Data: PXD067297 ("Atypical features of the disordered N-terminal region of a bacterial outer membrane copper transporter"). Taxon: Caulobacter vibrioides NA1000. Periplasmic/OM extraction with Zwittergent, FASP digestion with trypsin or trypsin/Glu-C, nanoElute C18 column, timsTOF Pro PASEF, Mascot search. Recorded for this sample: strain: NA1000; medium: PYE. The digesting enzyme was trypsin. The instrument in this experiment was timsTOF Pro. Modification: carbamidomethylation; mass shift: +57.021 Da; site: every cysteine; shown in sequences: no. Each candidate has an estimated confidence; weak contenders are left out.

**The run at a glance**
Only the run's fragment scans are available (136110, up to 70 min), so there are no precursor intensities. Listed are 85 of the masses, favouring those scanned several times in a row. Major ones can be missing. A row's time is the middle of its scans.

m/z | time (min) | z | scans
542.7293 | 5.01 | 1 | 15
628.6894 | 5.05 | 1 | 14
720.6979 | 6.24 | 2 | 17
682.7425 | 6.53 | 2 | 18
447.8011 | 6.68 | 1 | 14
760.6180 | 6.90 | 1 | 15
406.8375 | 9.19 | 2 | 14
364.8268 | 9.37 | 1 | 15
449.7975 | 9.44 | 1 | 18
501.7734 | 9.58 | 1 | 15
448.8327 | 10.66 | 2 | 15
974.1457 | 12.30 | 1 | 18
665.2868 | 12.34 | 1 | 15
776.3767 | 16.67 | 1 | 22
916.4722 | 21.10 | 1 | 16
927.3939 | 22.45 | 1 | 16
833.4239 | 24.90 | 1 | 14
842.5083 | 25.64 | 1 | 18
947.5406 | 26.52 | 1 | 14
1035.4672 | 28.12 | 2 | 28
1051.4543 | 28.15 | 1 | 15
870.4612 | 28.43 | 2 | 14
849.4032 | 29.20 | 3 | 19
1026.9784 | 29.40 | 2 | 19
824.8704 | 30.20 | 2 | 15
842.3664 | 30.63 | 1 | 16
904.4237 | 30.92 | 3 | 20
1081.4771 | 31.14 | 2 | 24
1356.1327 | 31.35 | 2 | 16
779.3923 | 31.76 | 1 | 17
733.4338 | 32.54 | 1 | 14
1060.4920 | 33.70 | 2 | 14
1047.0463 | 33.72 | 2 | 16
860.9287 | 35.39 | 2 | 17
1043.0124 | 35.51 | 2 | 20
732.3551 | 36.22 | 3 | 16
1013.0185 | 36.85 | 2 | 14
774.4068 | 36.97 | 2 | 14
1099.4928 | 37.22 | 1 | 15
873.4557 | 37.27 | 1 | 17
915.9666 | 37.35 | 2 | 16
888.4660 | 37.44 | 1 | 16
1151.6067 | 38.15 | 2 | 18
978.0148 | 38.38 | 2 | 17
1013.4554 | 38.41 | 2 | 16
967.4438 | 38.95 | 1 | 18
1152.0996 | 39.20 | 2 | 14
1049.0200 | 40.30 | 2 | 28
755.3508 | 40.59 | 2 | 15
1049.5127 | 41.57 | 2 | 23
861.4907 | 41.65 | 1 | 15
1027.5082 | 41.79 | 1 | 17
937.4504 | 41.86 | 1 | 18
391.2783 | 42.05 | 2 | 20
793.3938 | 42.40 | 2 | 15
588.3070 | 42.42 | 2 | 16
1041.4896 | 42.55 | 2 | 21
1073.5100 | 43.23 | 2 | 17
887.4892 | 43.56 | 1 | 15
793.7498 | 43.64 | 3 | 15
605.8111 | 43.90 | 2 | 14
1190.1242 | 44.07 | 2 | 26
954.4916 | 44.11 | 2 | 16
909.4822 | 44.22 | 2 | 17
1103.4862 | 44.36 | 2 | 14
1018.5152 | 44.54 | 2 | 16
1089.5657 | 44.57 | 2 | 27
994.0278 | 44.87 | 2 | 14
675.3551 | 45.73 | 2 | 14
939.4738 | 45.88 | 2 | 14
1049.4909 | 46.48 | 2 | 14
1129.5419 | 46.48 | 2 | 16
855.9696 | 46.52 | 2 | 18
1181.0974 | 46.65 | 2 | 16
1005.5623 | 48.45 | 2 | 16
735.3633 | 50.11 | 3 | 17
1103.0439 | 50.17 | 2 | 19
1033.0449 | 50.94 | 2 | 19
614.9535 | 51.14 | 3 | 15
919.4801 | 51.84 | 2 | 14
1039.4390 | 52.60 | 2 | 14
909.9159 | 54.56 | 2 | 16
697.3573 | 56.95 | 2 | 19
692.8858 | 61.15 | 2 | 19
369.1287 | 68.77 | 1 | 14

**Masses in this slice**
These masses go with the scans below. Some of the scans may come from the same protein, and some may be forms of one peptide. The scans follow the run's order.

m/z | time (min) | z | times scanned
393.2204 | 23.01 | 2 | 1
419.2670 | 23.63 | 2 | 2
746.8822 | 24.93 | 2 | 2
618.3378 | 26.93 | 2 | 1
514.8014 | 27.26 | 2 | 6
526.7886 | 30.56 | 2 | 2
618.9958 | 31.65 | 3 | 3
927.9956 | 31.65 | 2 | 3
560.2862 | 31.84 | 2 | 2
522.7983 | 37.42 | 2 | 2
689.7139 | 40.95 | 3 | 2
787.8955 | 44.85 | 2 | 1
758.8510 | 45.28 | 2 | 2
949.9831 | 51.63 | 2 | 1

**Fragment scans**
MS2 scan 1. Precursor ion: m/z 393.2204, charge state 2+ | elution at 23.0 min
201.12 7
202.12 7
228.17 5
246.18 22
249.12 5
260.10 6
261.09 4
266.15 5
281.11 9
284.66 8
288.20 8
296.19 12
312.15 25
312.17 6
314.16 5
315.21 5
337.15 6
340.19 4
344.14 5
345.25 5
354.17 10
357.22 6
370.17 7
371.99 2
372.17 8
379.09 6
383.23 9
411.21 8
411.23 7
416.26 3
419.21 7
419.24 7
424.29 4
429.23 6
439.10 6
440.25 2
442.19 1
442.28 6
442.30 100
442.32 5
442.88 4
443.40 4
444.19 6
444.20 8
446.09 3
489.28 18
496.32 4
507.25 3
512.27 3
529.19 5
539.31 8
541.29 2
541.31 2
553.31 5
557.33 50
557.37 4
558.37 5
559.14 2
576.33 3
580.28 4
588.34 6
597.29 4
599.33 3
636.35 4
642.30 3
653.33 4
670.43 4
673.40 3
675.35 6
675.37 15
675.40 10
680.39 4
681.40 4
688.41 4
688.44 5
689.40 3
Candidate: DIDPVVK
Match probability: 95%
From: Phosphonates-binding protein (CCNA_00367, A0A0H3C4D8)
Peak labels:
246.18 → y2
345.25 → y3
442.30 → y4
557.33 → y5
344.14 → b3
228.17 → y2-H2O
424.29 → y4-H2O
539.31 → y5-H2O
201.12 → a2
312.15 → internal-DPV

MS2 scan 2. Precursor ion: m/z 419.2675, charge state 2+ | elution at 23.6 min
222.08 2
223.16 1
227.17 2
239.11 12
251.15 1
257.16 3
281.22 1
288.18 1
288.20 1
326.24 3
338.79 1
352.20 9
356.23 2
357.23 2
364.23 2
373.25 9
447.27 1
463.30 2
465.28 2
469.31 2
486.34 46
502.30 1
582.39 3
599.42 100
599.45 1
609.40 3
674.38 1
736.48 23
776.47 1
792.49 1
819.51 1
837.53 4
Candidate: THLLVVR
Match probability: 98%
From: Phosphonates-binding protein (CCNA_00367, A0A0H3C4D8)
Peak labels:
373.25 → y3
486.34 → y4
599.42 → y5
736.48 → y6
239.11 → b2
352.20 → b3
465.28 → b4
257.16 → y2-NH3
356.23 → y3-NH3
469.31 → y4-NH3
582.39 → y5-NH3
447.27 → b4-H2O
837.53 → prec
223.16 → internal-HL-CO
227.17 → internal-LL
251.15 → internal-HL
326.24 → internal-LLV
364.23 → internal-HLL
463.30 → internal-HLLV

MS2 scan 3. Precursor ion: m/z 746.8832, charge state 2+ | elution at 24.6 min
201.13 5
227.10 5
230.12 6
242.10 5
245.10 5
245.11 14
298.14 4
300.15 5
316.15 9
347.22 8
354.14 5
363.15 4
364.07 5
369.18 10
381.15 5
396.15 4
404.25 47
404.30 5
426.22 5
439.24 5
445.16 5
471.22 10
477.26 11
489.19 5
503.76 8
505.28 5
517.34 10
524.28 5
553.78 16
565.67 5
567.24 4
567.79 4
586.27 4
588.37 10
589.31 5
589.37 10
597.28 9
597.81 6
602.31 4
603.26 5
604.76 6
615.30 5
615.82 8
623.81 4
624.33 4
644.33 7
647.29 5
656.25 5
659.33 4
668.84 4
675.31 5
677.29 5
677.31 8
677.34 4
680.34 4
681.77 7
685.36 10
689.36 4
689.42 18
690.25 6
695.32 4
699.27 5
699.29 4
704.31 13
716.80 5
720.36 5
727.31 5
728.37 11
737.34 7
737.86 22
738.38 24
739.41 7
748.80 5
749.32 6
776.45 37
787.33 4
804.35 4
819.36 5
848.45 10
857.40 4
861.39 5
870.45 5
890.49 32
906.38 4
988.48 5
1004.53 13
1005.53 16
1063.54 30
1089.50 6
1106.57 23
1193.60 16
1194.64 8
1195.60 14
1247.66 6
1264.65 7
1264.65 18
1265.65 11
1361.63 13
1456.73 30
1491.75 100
Candidate: LDASTN[+0.9840]NSTAIGLSK
Match probability: 85%
From: Phosphonates-binding protein (CCNA_00367, A0A0H3C4D8)
Peak labels:
347.22 → y3
404.25 → y4
517.34 → y5
588.37 → y6
689.42 → y7
776.45 → y8
890.49 → y9
1005.53 → y10
1106.57 → y11
553.78 → y11++
1193.60 → y12
1264.65 → y13
300.15 → b3
603.26 → b6
1089.50 → b11
988.48 → y10-NH3
623.81 → y13-H2O++
1361.63 → y14-H2O
369.18 → b4-H2O
699.29 → b7-H2O
201.13 → a2
737.86 → prec-H2O++
738.38 → prec-NH3++

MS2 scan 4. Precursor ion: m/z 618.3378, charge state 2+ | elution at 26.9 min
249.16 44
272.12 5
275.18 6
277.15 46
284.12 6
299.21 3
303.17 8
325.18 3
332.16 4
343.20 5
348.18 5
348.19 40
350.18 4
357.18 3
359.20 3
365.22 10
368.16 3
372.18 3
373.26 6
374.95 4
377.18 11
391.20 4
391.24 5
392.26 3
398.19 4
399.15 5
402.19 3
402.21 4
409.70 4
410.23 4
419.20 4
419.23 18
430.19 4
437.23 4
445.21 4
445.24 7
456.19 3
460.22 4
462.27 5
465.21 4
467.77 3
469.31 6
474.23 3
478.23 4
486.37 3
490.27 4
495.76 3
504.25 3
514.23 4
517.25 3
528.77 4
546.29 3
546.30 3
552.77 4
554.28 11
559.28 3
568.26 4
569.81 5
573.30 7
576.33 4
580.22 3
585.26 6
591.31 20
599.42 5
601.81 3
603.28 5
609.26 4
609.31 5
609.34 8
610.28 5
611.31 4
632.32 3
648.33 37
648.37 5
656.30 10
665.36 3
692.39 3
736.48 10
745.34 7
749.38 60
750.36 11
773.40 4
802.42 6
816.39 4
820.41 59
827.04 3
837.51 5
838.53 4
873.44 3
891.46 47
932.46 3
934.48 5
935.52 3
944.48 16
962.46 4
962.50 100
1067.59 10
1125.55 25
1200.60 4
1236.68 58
Relative to scan 2, this peptide measures about 398.14 Da heavier. The peaks in common include scan 2's y3, y5 and y6.
Candidate: PADDTHLLVVR
Match probability: 98%
From: Phosphonates-binding protein (CCNA_00367, A0A0H3C4D8)
Peak labels:
373.26 → y3
599.42 → y5
736.48 → y6
1067.59 → y9
569.81 → y10++
284.12 → b3
399.15 → b4
962.50 → b9
469.31 → y4-NH3
935.52 → y8-NH3
467.77 → y8-H2O++
944.48 → b9-H2O
609.34 → prec-H2O++

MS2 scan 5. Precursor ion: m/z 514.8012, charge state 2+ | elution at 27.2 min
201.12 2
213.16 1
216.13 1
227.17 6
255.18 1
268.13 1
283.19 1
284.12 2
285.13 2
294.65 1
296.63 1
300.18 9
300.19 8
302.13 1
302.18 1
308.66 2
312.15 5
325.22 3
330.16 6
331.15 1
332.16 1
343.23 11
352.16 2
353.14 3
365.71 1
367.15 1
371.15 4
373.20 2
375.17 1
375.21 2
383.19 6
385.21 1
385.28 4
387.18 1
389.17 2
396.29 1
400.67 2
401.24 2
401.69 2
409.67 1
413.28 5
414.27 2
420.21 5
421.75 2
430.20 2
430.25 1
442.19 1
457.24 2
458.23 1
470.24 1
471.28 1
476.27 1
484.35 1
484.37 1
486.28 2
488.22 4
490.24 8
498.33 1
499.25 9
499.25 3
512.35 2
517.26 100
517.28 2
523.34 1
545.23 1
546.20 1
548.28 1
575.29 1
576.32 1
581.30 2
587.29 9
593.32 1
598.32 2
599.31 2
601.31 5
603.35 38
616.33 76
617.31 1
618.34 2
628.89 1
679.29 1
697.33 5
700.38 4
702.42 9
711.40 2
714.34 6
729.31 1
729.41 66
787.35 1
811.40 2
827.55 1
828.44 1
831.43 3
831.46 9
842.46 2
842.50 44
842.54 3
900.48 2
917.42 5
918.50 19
Candidate: SVIIVPADSK
Match probability: 99%
From: Phosphonates-binding protein (CCNA_00367, A0A0H3C4D8)
Peak labels:
420.21 → y4
517.26 → y5
616.33 → y6
308.66 → y6++
729.41 → y7
842.50 → y8
421.75 → y8++
471.28 → y9++
300.19 → b3
413.28 → b4
512.35 → b5
216.13 → y2-H2O
499.25 → y5-H2O
598.32 → y6-H2O
599.31 → y6-NH3
711.40 → y7-H2O
385.28 → a4
484.35 → a5
213.16 → internal-VI
284.12 → internal-PAD
371.15 → internal-PADS
383.19 → internal-VPAD

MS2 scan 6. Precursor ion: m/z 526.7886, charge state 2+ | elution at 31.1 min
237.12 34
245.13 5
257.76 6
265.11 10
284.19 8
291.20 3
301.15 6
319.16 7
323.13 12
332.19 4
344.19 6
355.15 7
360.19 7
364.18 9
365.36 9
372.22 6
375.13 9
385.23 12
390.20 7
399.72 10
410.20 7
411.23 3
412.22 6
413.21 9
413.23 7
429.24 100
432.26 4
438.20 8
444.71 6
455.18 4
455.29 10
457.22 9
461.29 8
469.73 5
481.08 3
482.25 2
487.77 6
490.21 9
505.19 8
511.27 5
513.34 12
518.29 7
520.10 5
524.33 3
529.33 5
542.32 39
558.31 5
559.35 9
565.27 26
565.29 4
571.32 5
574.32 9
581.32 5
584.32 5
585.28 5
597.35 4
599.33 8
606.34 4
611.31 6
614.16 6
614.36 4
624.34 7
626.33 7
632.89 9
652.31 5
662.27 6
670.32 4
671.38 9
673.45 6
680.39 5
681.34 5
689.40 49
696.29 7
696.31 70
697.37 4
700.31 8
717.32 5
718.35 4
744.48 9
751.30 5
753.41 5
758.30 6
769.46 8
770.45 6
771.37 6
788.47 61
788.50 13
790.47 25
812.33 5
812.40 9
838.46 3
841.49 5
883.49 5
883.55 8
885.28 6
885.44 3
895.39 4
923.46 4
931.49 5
Candidate: TYVFIPANK
Match probability: 99%
From: Phosphonates-binding protein (CCNA_00367, A0A0H3C4D8)
Peak labels:
332.19 → y3
429.24 → y4
542.32 → y5
689.40 → y6
788.47 → y7
364.18 → b3
624.34 → b5
411.23 → y4-H2O
412.22 → y4-NH3
606.34 → b5-H2O
237.12 → a2
518.29 → prec-NH3++
410.20 → internal-YVF

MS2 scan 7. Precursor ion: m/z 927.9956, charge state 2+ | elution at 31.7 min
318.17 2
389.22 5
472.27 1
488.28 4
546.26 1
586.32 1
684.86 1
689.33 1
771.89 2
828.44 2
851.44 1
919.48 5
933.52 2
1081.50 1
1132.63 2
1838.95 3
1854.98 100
Candidate: TVISANHQANLFAVANGK
Match probability: 90%
From: Phosphonates-binding protein (CCNA_00367, A0A0H3C4D8)
Peak labels:
318.17 → y3
389.22 → y4
488.28 → y5
933.52 → y9
1132.63 → y11
472.27 → b5
586.32 → b6
851.44 → b8
919.48 → prec-NH3++
1854.98 → prec

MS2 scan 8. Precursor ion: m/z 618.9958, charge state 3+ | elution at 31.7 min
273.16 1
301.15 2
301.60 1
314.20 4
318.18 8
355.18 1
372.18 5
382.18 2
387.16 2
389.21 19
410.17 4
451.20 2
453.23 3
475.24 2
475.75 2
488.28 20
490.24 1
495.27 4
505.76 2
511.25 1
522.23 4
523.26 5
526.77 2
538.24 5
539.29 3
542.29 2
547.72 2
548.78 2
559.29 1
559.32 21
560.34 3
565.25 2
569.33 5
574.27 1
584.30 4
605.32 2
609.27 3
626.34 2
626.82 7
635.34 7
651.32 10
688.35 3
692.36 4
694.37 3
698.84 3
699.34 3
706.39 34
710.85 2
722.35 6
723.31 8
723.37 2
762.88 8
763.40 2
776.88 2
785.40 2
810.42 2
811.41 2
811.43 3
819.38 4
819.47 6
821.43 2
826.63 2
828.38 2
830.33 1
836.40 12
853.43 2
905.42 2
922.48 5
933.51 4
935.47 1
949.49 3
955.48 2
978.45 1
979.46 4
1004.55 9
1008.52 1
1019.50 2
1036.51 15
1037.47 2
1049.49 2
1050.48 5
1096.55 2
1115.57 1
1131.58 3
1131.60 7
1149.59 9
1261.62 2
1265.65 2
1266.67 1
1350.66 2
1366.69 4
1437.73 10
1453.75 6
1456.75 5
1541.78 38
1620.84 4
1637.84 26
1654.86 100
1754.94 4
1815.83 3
The same neutral mass as scan 7, at another charge and at about the same time. The peaks in common include scan 7's y3, y4, y5 and y9.
Candidate: TVISANHQANLFAVANGK
Match probability: 99%
From: Phosphonates-binding protein (CCNA_00367, A0A0H3C4D8)
Peak labels:
318.18 → y3
389.21 → y4
488.28 → y5
559.32 → y6
706.39 → y7
819.47 → y8
933.51 → y9
1004.55 → y10
635.34 → y12++
692.36 → y13++
1541.78 → y15
1654.86 → y16
314.20 → b3
723.37 → b7
922.48 → b9
1036.51 → b10
1149.59 → b11
301.15 → y3-NH3
372.18 → y4-NH3
542.29 → y6-NH3
1115.57 → y11-NH3
626.82 → y12-NH3++
1366.69 → y13-NH3
1437.73 → y14-NH3
762.88 → y15-NH3++
1637.84 → y16-NH3
1019.50 → b10-NH3
1131.60 → b11-H2O
1350.66 → b13-NH3
1008.52 → a10
410.17 → internal-SANH
451.20 → internal-ANHQ

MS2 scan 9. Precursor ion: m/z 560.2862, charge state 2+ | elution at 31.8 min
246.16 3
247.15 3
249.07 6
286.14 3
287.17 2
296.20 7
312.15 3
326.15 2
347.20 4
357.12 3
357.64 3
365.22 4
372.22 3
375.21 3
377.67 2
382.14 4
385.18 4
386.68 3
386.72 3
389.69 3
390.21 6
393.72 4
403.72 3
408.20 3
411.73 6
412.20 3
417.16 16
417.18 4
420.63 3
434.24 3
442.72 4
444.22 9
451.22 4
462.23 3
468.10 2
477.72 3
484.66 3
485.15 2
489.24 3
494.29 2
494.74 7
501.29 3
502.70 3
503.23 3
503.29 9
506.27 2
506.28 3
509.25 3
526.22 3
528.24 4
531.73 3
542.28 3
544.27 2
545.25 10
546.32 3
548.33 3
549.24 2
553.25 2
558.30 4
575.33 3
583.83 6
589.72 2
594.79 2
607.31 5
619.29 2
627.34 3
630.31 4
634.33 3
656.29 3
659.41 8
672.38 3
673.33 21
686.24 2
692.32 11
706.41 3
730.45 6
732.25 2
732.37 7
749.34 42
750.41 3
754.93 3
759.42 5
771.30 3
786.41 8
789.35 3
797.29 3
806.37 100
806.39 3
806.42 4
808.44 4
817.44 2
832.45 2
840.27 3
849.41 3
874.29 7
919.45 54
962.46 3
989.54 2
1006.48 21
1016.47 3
Candidate: LSIGGFKPADD
Match probability: 99%
From: Phosphonates-binding protein (CCNA_00367, A0A0H3C4D8)
Peak labels:
249.07 → y2
417.16 → y4
545.25 → y5
692.32 → y6
749.34 → y7
806.37 → y8
919.45 → y9
1006.48 → y10
528.24 → y5-NH3
451.22 → y9-H2O++
494.74 → y10-H2O++
296.20 → b3-H2O
390.21 → internal-GGFK

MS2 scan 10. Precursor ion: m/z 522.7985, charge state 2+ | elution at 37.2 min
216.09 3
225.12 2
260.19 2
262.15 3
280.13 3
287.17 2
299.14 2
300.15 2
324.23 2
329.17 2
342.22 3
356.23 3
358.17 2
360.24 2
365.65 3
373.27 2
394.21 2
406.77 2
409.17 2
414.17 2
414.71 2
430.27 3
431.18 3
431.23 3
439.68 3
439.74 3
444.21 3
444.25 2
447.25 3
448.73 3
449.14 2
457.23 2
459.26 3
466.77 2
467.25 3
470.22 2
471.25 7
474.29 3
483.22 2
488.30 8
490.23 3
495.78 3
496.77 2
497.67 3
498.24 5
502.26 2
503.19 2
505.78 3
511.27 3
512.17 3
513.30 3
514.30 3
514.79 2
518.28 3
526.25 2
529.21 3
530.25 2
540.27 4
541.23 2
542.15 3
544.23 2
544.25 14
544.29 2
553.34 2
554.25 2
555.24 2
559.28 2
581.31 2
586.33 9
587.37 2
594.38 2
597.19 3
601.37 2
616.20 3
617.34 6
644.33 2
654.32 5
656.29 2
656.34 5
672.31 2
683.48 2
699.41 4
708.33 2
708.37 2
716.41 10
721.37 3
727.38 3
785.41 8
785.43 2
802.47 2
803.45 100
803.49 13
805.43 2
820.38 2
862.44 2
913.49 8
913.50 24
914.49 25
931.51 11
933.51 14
Candidate: IQSVQ[+0.9840]DLLK
Match probability: 99%
From: Phosphonates-binding protein (CCNA_00367, A0A0H3C4D8)
Peak labels:
260.19 → y2
373.27 → y3
488.30 → y4
617.34 → y5
716.41 → y6
803.45 → y7
931.51 → y8
329.17 → b3
672.31 → b6
785.41 → b7
785.43 → y7-H2O
913.50 → y8-H2O
914.49 → y8-NH3
225.12 → b2-NH3
540.27 → b5-NH3
654.32 → b6-H2O
216.09 → internal-QS

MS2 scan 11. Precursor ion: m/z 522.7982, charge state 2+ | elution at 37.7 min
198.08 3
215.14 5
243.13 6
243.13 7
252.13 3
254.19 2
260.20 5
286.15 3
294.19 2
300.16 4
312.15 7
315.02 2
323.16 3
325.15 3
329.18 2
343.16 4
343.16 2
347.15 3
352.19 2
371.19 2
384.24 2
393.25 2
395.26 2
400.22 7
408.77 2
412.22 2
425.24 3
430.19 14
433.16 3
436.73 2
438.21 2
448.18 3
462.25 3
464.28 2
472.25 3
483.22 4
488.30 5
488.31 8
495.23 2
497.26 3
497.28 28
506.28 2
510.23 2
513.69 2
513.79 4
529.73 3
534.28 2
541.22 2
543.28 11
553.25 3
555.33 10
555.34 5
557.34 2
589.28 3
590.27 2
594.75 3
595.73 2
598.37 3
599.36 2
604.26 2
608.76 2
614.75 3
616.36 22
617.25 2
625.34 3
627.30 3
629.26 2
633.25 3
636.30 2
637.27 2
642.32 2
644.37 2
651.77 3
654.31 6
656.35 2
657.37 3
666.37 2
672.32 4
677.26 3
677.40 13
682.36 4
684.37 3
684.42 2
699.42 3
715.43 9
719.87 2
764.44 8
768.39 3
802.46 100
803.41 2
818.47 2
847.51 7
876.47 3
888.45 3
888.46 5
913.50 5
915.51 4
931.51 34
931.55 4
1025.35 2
The same precursor as scan 10. A modification may sit on another residue here, which would move the fragments between the two sites. Recurring here: scan 10's b6, y2 and y8.
Candidate: IQ[+0.9840]SVQDLLK
Match probability: 99%
From: Phosphonates-binding protein (CCNA_00367, A0A0H3C4D8)
Peak labels:
260.20 → y2
616.36 → y5
715.43 → y6
802.46 → y7
931.51 → y8
243.13 → b2
672.32 → b6
913.50 → y8-H2O
312.15 → b3-H2O
654.31 → b6-H2O
215.14 → a2
513.79 → prec-H2O++
430.19 → internal-SVQD

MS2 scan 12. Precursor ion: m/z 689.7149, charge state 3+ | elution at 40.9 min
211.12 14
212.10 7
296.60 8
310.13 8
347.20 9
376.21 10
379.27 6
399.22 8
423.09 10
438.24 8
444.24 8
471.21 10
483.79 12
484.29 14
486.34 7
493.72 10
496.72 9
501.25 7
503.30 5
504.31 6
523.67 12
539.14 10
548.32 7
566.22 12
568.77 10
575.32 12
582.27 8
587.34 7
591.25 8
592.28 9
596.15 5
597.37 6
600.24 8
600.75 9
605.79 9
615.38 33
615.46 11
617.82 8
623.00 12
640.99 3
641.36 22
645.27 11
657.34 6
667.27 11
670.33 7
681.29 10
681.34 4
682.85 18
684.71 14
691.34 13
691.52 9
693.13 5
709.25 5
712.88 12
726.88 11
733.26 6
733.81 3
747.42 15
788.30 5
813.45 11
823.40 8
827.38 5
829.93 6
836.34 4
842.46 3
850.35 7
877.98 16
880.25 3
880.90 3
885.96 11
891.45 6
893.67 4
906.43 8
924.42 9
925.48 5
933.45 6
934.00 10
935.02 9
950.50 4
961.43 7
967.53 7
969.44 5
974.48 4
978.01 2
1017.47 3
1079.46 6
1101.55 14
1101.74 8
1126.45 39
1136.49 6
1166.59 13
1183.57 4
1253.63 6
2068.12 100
Candidate: LSIGGFKPADDTHLLVVRE
Match probability: 35%
From: Phosphonates-binding protein (CCNA_00367, A0A0H3C4D8), if the peptide is right
Peak labels:
615.38 → y5
483.79 → y8++
682.85 → y12++
934.00 → y17++
623.00 → y17+++
575.32 → b6
1101.55 → b11
670.33 → b13++
726.88 → b14++
484.29 → y4-H2O
597.37 → y5-H2O
925.48 → y17-NH3++

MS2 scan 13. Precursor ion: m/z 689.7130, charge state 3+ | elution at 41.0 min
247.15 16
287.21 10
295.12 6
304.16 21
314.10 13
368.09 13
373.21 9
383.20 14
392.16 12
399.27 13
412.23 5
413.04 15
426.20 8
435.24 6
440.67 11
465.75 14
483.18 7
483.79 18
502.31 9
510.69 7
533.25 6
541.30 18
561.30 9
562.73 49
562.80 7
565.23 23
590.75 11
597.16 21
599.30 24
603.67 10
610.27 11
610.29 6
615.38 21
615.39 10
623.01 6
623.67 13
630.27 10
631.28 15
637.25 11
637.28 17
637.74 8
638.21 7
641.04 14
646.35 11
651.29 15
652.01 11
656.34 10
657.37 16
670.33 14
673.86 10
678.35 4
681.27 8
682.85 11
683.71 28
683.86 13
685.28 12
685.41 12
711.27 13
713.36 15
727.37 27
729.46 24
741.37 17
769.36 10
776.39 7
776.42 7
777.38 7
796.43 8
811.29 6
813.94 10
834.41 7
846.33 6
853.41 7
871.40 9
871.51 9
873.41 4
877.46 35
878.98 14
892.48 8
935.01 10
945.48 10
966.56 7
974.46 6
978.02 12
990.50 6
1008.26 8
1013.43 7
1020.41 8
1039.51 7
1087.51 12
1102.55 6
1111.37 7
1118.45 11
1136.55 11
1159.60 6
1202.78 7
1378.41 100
Candidate: LSIGGFKPADDTHLLVVRE
Match probability: 99%
From: Phosphonates-binding protein (CCNA_00367, A0A0H3C4D8)
Peak labels:
304.16 → y2
615.38 → y5
966.56 → y8
483.79 → y8++
541.30 → y9++
682.85 → y12++
877.46 → y16++
623.01 → y17+++
652.01 → y18+++
871.51 → b9
670.33 → b13++
673.86 → y12-H2O++
685.41 → b7-H2O
683.71 → prec-H2O+++

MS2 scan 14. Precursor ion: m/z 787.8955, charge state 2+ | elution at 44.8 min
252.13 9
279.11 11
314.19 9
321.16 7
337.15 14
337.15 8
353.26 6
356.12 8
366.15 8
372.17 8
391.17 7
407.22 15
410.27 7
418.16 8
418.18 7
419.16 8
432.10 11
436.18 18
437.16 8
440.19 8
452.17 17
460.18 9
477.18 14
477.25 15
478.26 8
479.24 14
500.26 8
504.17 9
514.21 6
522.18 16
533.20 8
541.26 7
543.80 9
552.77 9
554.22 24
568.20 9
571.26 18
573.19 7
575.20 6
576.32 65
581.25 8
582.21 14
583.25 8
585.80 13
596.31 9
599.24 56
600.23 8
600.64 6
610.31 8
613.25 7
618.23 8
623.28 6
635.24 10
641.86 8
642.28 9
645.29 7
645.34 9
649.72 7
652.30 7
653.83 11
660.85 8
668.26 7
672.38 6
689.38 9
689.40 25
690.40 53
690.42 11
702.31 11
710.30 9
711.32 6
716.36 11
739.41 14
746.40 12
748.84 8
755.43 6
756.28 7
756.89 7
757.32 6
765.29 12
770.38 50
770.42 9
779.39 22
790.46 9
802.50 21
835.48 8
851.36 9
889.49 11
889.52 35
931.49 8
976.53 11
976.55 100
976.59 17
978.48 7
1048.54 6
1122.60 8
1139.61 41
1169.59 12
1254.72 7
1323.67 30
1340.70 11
Candidate: FSSNYSSLIVAMGAK
Match probability: 99%
From: Phosphonates-binding protein (CCNA_00367, A0A0H3C4D8)
Peak labels:
477.25 → y5
576.32 → y6
689.40 → y7
802.50 → y8
889.52 → y9
976.55 → y10
1139.61 → y11
1340.70 → y13
436.18 → b4
599.24 → b5
1169.59 → b11
672.38 → y7-NH3
1122.60 → y11-NH3
1323.67 → y13-NH3
418.18 → b4-H2O
419.16 → b4-NH3
581.25 → b5-H2O
582.21 → b5-NH3
668.26 → b6-H2O
756.28 → b7-NH3
779.39 → prec-NH3++

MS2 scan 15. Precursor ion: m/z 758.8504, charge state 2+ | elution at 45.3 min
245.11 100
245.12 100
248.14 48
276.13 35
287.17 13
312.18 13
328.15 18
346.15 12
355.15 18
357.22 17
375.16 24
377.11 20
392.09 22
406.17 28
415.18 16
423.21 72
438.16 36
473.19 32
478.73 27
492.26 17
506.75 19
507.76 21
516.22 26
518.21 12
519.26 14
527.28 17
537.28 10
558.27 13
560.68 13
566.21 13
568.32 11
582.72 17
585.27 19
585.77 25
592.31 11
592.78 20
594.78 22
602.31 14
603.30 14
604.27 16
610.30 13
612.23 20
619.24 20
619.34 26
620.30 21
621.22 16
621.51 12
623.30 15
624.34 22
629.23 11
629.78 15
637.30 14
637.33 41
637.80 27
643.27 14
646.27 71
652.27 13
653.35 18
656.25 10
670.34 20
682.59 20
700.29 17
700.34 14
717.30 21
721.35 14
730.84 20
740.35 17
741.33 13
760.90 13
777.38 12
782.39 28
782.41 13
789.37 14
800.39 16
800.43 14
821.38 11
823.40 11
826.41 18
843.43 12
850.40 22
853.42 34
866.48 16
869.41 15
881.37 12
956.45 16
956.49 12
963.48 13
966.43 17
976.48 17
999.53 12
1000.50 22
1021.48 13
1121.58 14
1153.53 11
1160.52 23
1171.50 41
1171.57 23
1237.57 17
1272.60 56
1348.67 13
Candidate: QFFLTYAQGDTPE
Match probability: 99%
From: Phosphonates-binding protein (CCNA_00367, A0A0H3C4D8)
Peak labels:
245.12 → y2
518.21 → y5
646.27 → y6
717.30 → y7
276.13 → b2
423.21 → b3
637.33 → b5
800.39 → b6
1272.60 → b11
328.15 → y3-H2O
629.23 → y6-NH3
700.29 → y7-NH3
406.17 → b3-NH3
519.26 → b4-NH3
620.30 → b5-NH3
782.39 → b6-H2O
853.42 → b7-H2O
1153.53 → b10-H2O
248.14 → a2

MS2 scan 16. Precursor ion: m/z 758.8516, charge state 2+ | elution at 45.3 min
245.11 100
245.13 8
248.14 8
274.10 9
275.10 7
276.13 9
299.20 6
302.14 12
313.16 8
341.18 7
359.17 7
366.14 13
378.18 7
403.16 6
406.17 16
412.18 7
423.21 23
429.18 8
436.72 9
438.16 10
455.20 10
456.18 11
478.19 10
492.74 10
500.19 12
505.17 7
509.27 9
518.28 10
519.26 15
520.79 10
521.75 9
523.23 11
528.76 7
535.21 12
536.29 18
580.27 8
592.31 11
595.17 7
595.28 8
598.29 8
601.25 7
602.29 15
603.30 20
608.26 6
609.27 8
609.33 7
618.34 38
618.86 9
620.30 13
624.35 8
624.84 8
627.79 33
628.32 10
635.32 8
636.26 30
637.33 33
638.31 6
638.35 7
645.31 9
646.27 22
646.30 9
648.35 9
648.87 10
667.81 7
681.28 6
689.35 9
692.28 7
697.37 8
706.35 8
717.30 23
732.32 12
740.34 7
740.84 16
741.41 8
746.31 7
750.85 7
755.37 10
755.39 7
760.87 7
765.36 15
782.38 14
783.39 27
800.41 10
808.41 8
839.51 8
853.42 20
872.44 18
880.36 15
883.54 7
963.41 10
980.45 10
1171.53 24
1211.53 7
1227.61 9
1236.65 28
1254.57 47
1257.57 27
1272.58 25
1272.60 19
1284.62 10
Same precursor as scan 15 and at about the same time. Recurring here: that scan's b2, b3, b5, b6, b11, y2, y6 and y7.
Candidate: QFFLTYAQGDTPE
Match probability: 99%
From: Phosphonates-binding protein (CCNA_00367, A0A0H3C4D8)
Peak labels:
245.11 → y2
646.27 → y6
717.30 → y7
880.36 → y8
276.13 → b2
423.21 → b3
536.29 → b4
637.33 → b5
800.41 → b6
1171.53 → b10
1272.60 → b11
500.19 → y5-H2O
963.41 → y9-H2O
406.17 → b3-NH3
518.28 → b4-H2O
519.26 → b4-NH3
620.30 → b5-NH3
782.38 → b6-H2O
853.42 → b7-H2O
1254.57 → b11-H2O
248.14 → a2
609.33 → a5
274.10 → internal-GDT
509.27 → internal-FFLT

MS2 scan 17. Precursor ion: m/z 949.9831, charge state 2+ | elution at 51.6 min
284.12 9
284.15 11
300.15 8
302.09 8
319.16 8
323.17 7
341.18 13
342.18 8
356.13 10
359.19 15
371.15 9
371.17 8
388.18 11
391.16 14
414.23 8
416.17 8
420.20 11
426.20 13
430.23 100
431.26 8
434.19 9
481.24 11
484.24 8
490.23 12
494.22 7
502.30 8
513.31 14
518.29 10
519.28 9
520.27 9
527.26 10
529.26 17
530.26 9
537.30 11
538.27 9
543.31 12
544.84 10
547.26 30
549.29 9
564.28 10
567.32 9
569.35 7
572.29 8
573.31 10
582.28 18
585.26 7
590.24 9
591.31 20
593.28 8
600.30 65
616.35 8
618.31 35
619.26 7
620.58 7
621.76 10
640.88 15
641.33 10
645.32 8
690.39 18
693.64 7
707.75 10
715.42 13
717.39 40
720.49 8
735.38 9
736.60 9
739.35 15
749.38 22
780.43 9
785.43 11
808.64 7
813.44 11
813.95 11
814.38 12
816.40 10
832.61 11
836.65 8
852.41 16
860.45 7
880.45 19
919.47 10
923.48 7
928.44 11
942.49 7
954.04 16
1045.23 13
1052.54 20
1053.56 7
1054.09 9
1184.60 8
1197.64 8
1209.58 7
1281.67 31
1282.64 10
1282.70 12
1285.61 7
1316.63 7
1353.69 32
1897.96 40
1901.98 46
Candidate: STSGTLAPMTYVFIPAN[+0.9840]K
Match probability: 65%
From: Phosphonates-binding protein (CCNA_00367, A0A0H3C4D8), if the peptide is right
Peak labels:
430.23 → y4
543.31 → y5
690.39 → y6
1053.56 → y9
1184.60 → y10
1281.67 → y11
641.33 → y11++
434.19 → b5
547.26 → b6
618.31 → b7
1209.58 → b12
529.26 → b6-H2O
600.30 → b7-H2O
519.28 → a6
284.12 → internal-PAN[+0.9840]
359.19 → internal-SGTL
739.35 → internal-PMTYVF

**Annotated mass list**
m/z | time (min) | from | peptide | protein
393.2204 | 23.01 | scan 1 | DIDPVVK | Phosphonates-binding protein (A0A0H3C4D8)
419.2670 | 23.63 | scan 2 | THLLVVR | Phosphonates-binding protein (A0A0H3C4D8)
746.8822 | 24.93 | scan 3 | LDASTN[+0.9840]NSTAIGLSK | Phosphonates-binding protein (A0A0H3C4D8)
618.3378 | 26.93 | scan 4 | PADDTHLLVVR | Phosphonates-binding protein (A0A0H3C4D8)
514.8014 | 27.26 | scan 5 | SVIIVPADSK | Phosphonates-binding protein (A0A0H3C4D8)
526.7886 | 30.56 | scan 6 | TYVFIPANK | Phosphonates-binding protein (A0A0H3C4D8)
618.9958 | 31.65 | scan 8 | TVISANHQANLFAVANGK | Phosphonates-binding protein (A0A0H3C4D8)
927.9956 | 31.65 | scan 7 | TVISANHQANLFAVANGK | Phosphonates-binding protein (A0A0H3C4D8)
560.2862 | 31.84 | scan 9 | LSIGGFKPADD | Phosphonates-binding protein (A0A0H3C4D8)
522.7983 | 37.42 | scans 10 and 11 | IQ[+0.9840]SVQDLLK | Phosphonates-binding protein (A0A0H3C4D8)
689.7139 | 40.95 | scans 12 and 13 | LSIGGFKPADDTHLLVVRE | Phosphonates-binding protein (A0A0H3C4D8)
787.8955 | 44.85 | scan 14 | FSSNYSSLIVAMGAK | Phosphonates-binding protein (A0A0H3C4D8)
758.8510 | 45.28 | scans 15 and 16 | QFFLTYAQGDTPE | Phosphonates-binding protein (A0A0H3C4D8)
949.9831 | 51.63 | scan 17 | STSGTLAPMTYVFIPAN[+0.9840]K (uncertain) | Phosphonates-binding protein (A0A0H3C4D8), if the peptide is right

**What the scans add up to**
- Scans 1, 2, 3, 4, 5, 6, 7, 8, 9, 10, 11, 13, 14, 15 and 16: 12 peptides of Phosphonates-binding protein (CCNA_00367, A0A0H3C4D8). These scans cover residues 71-85, 123-141, 164-172, 180-212, 241-247, 252-264 and 275-293 of its 341 residues. Scans 12 and 17 may belong here too.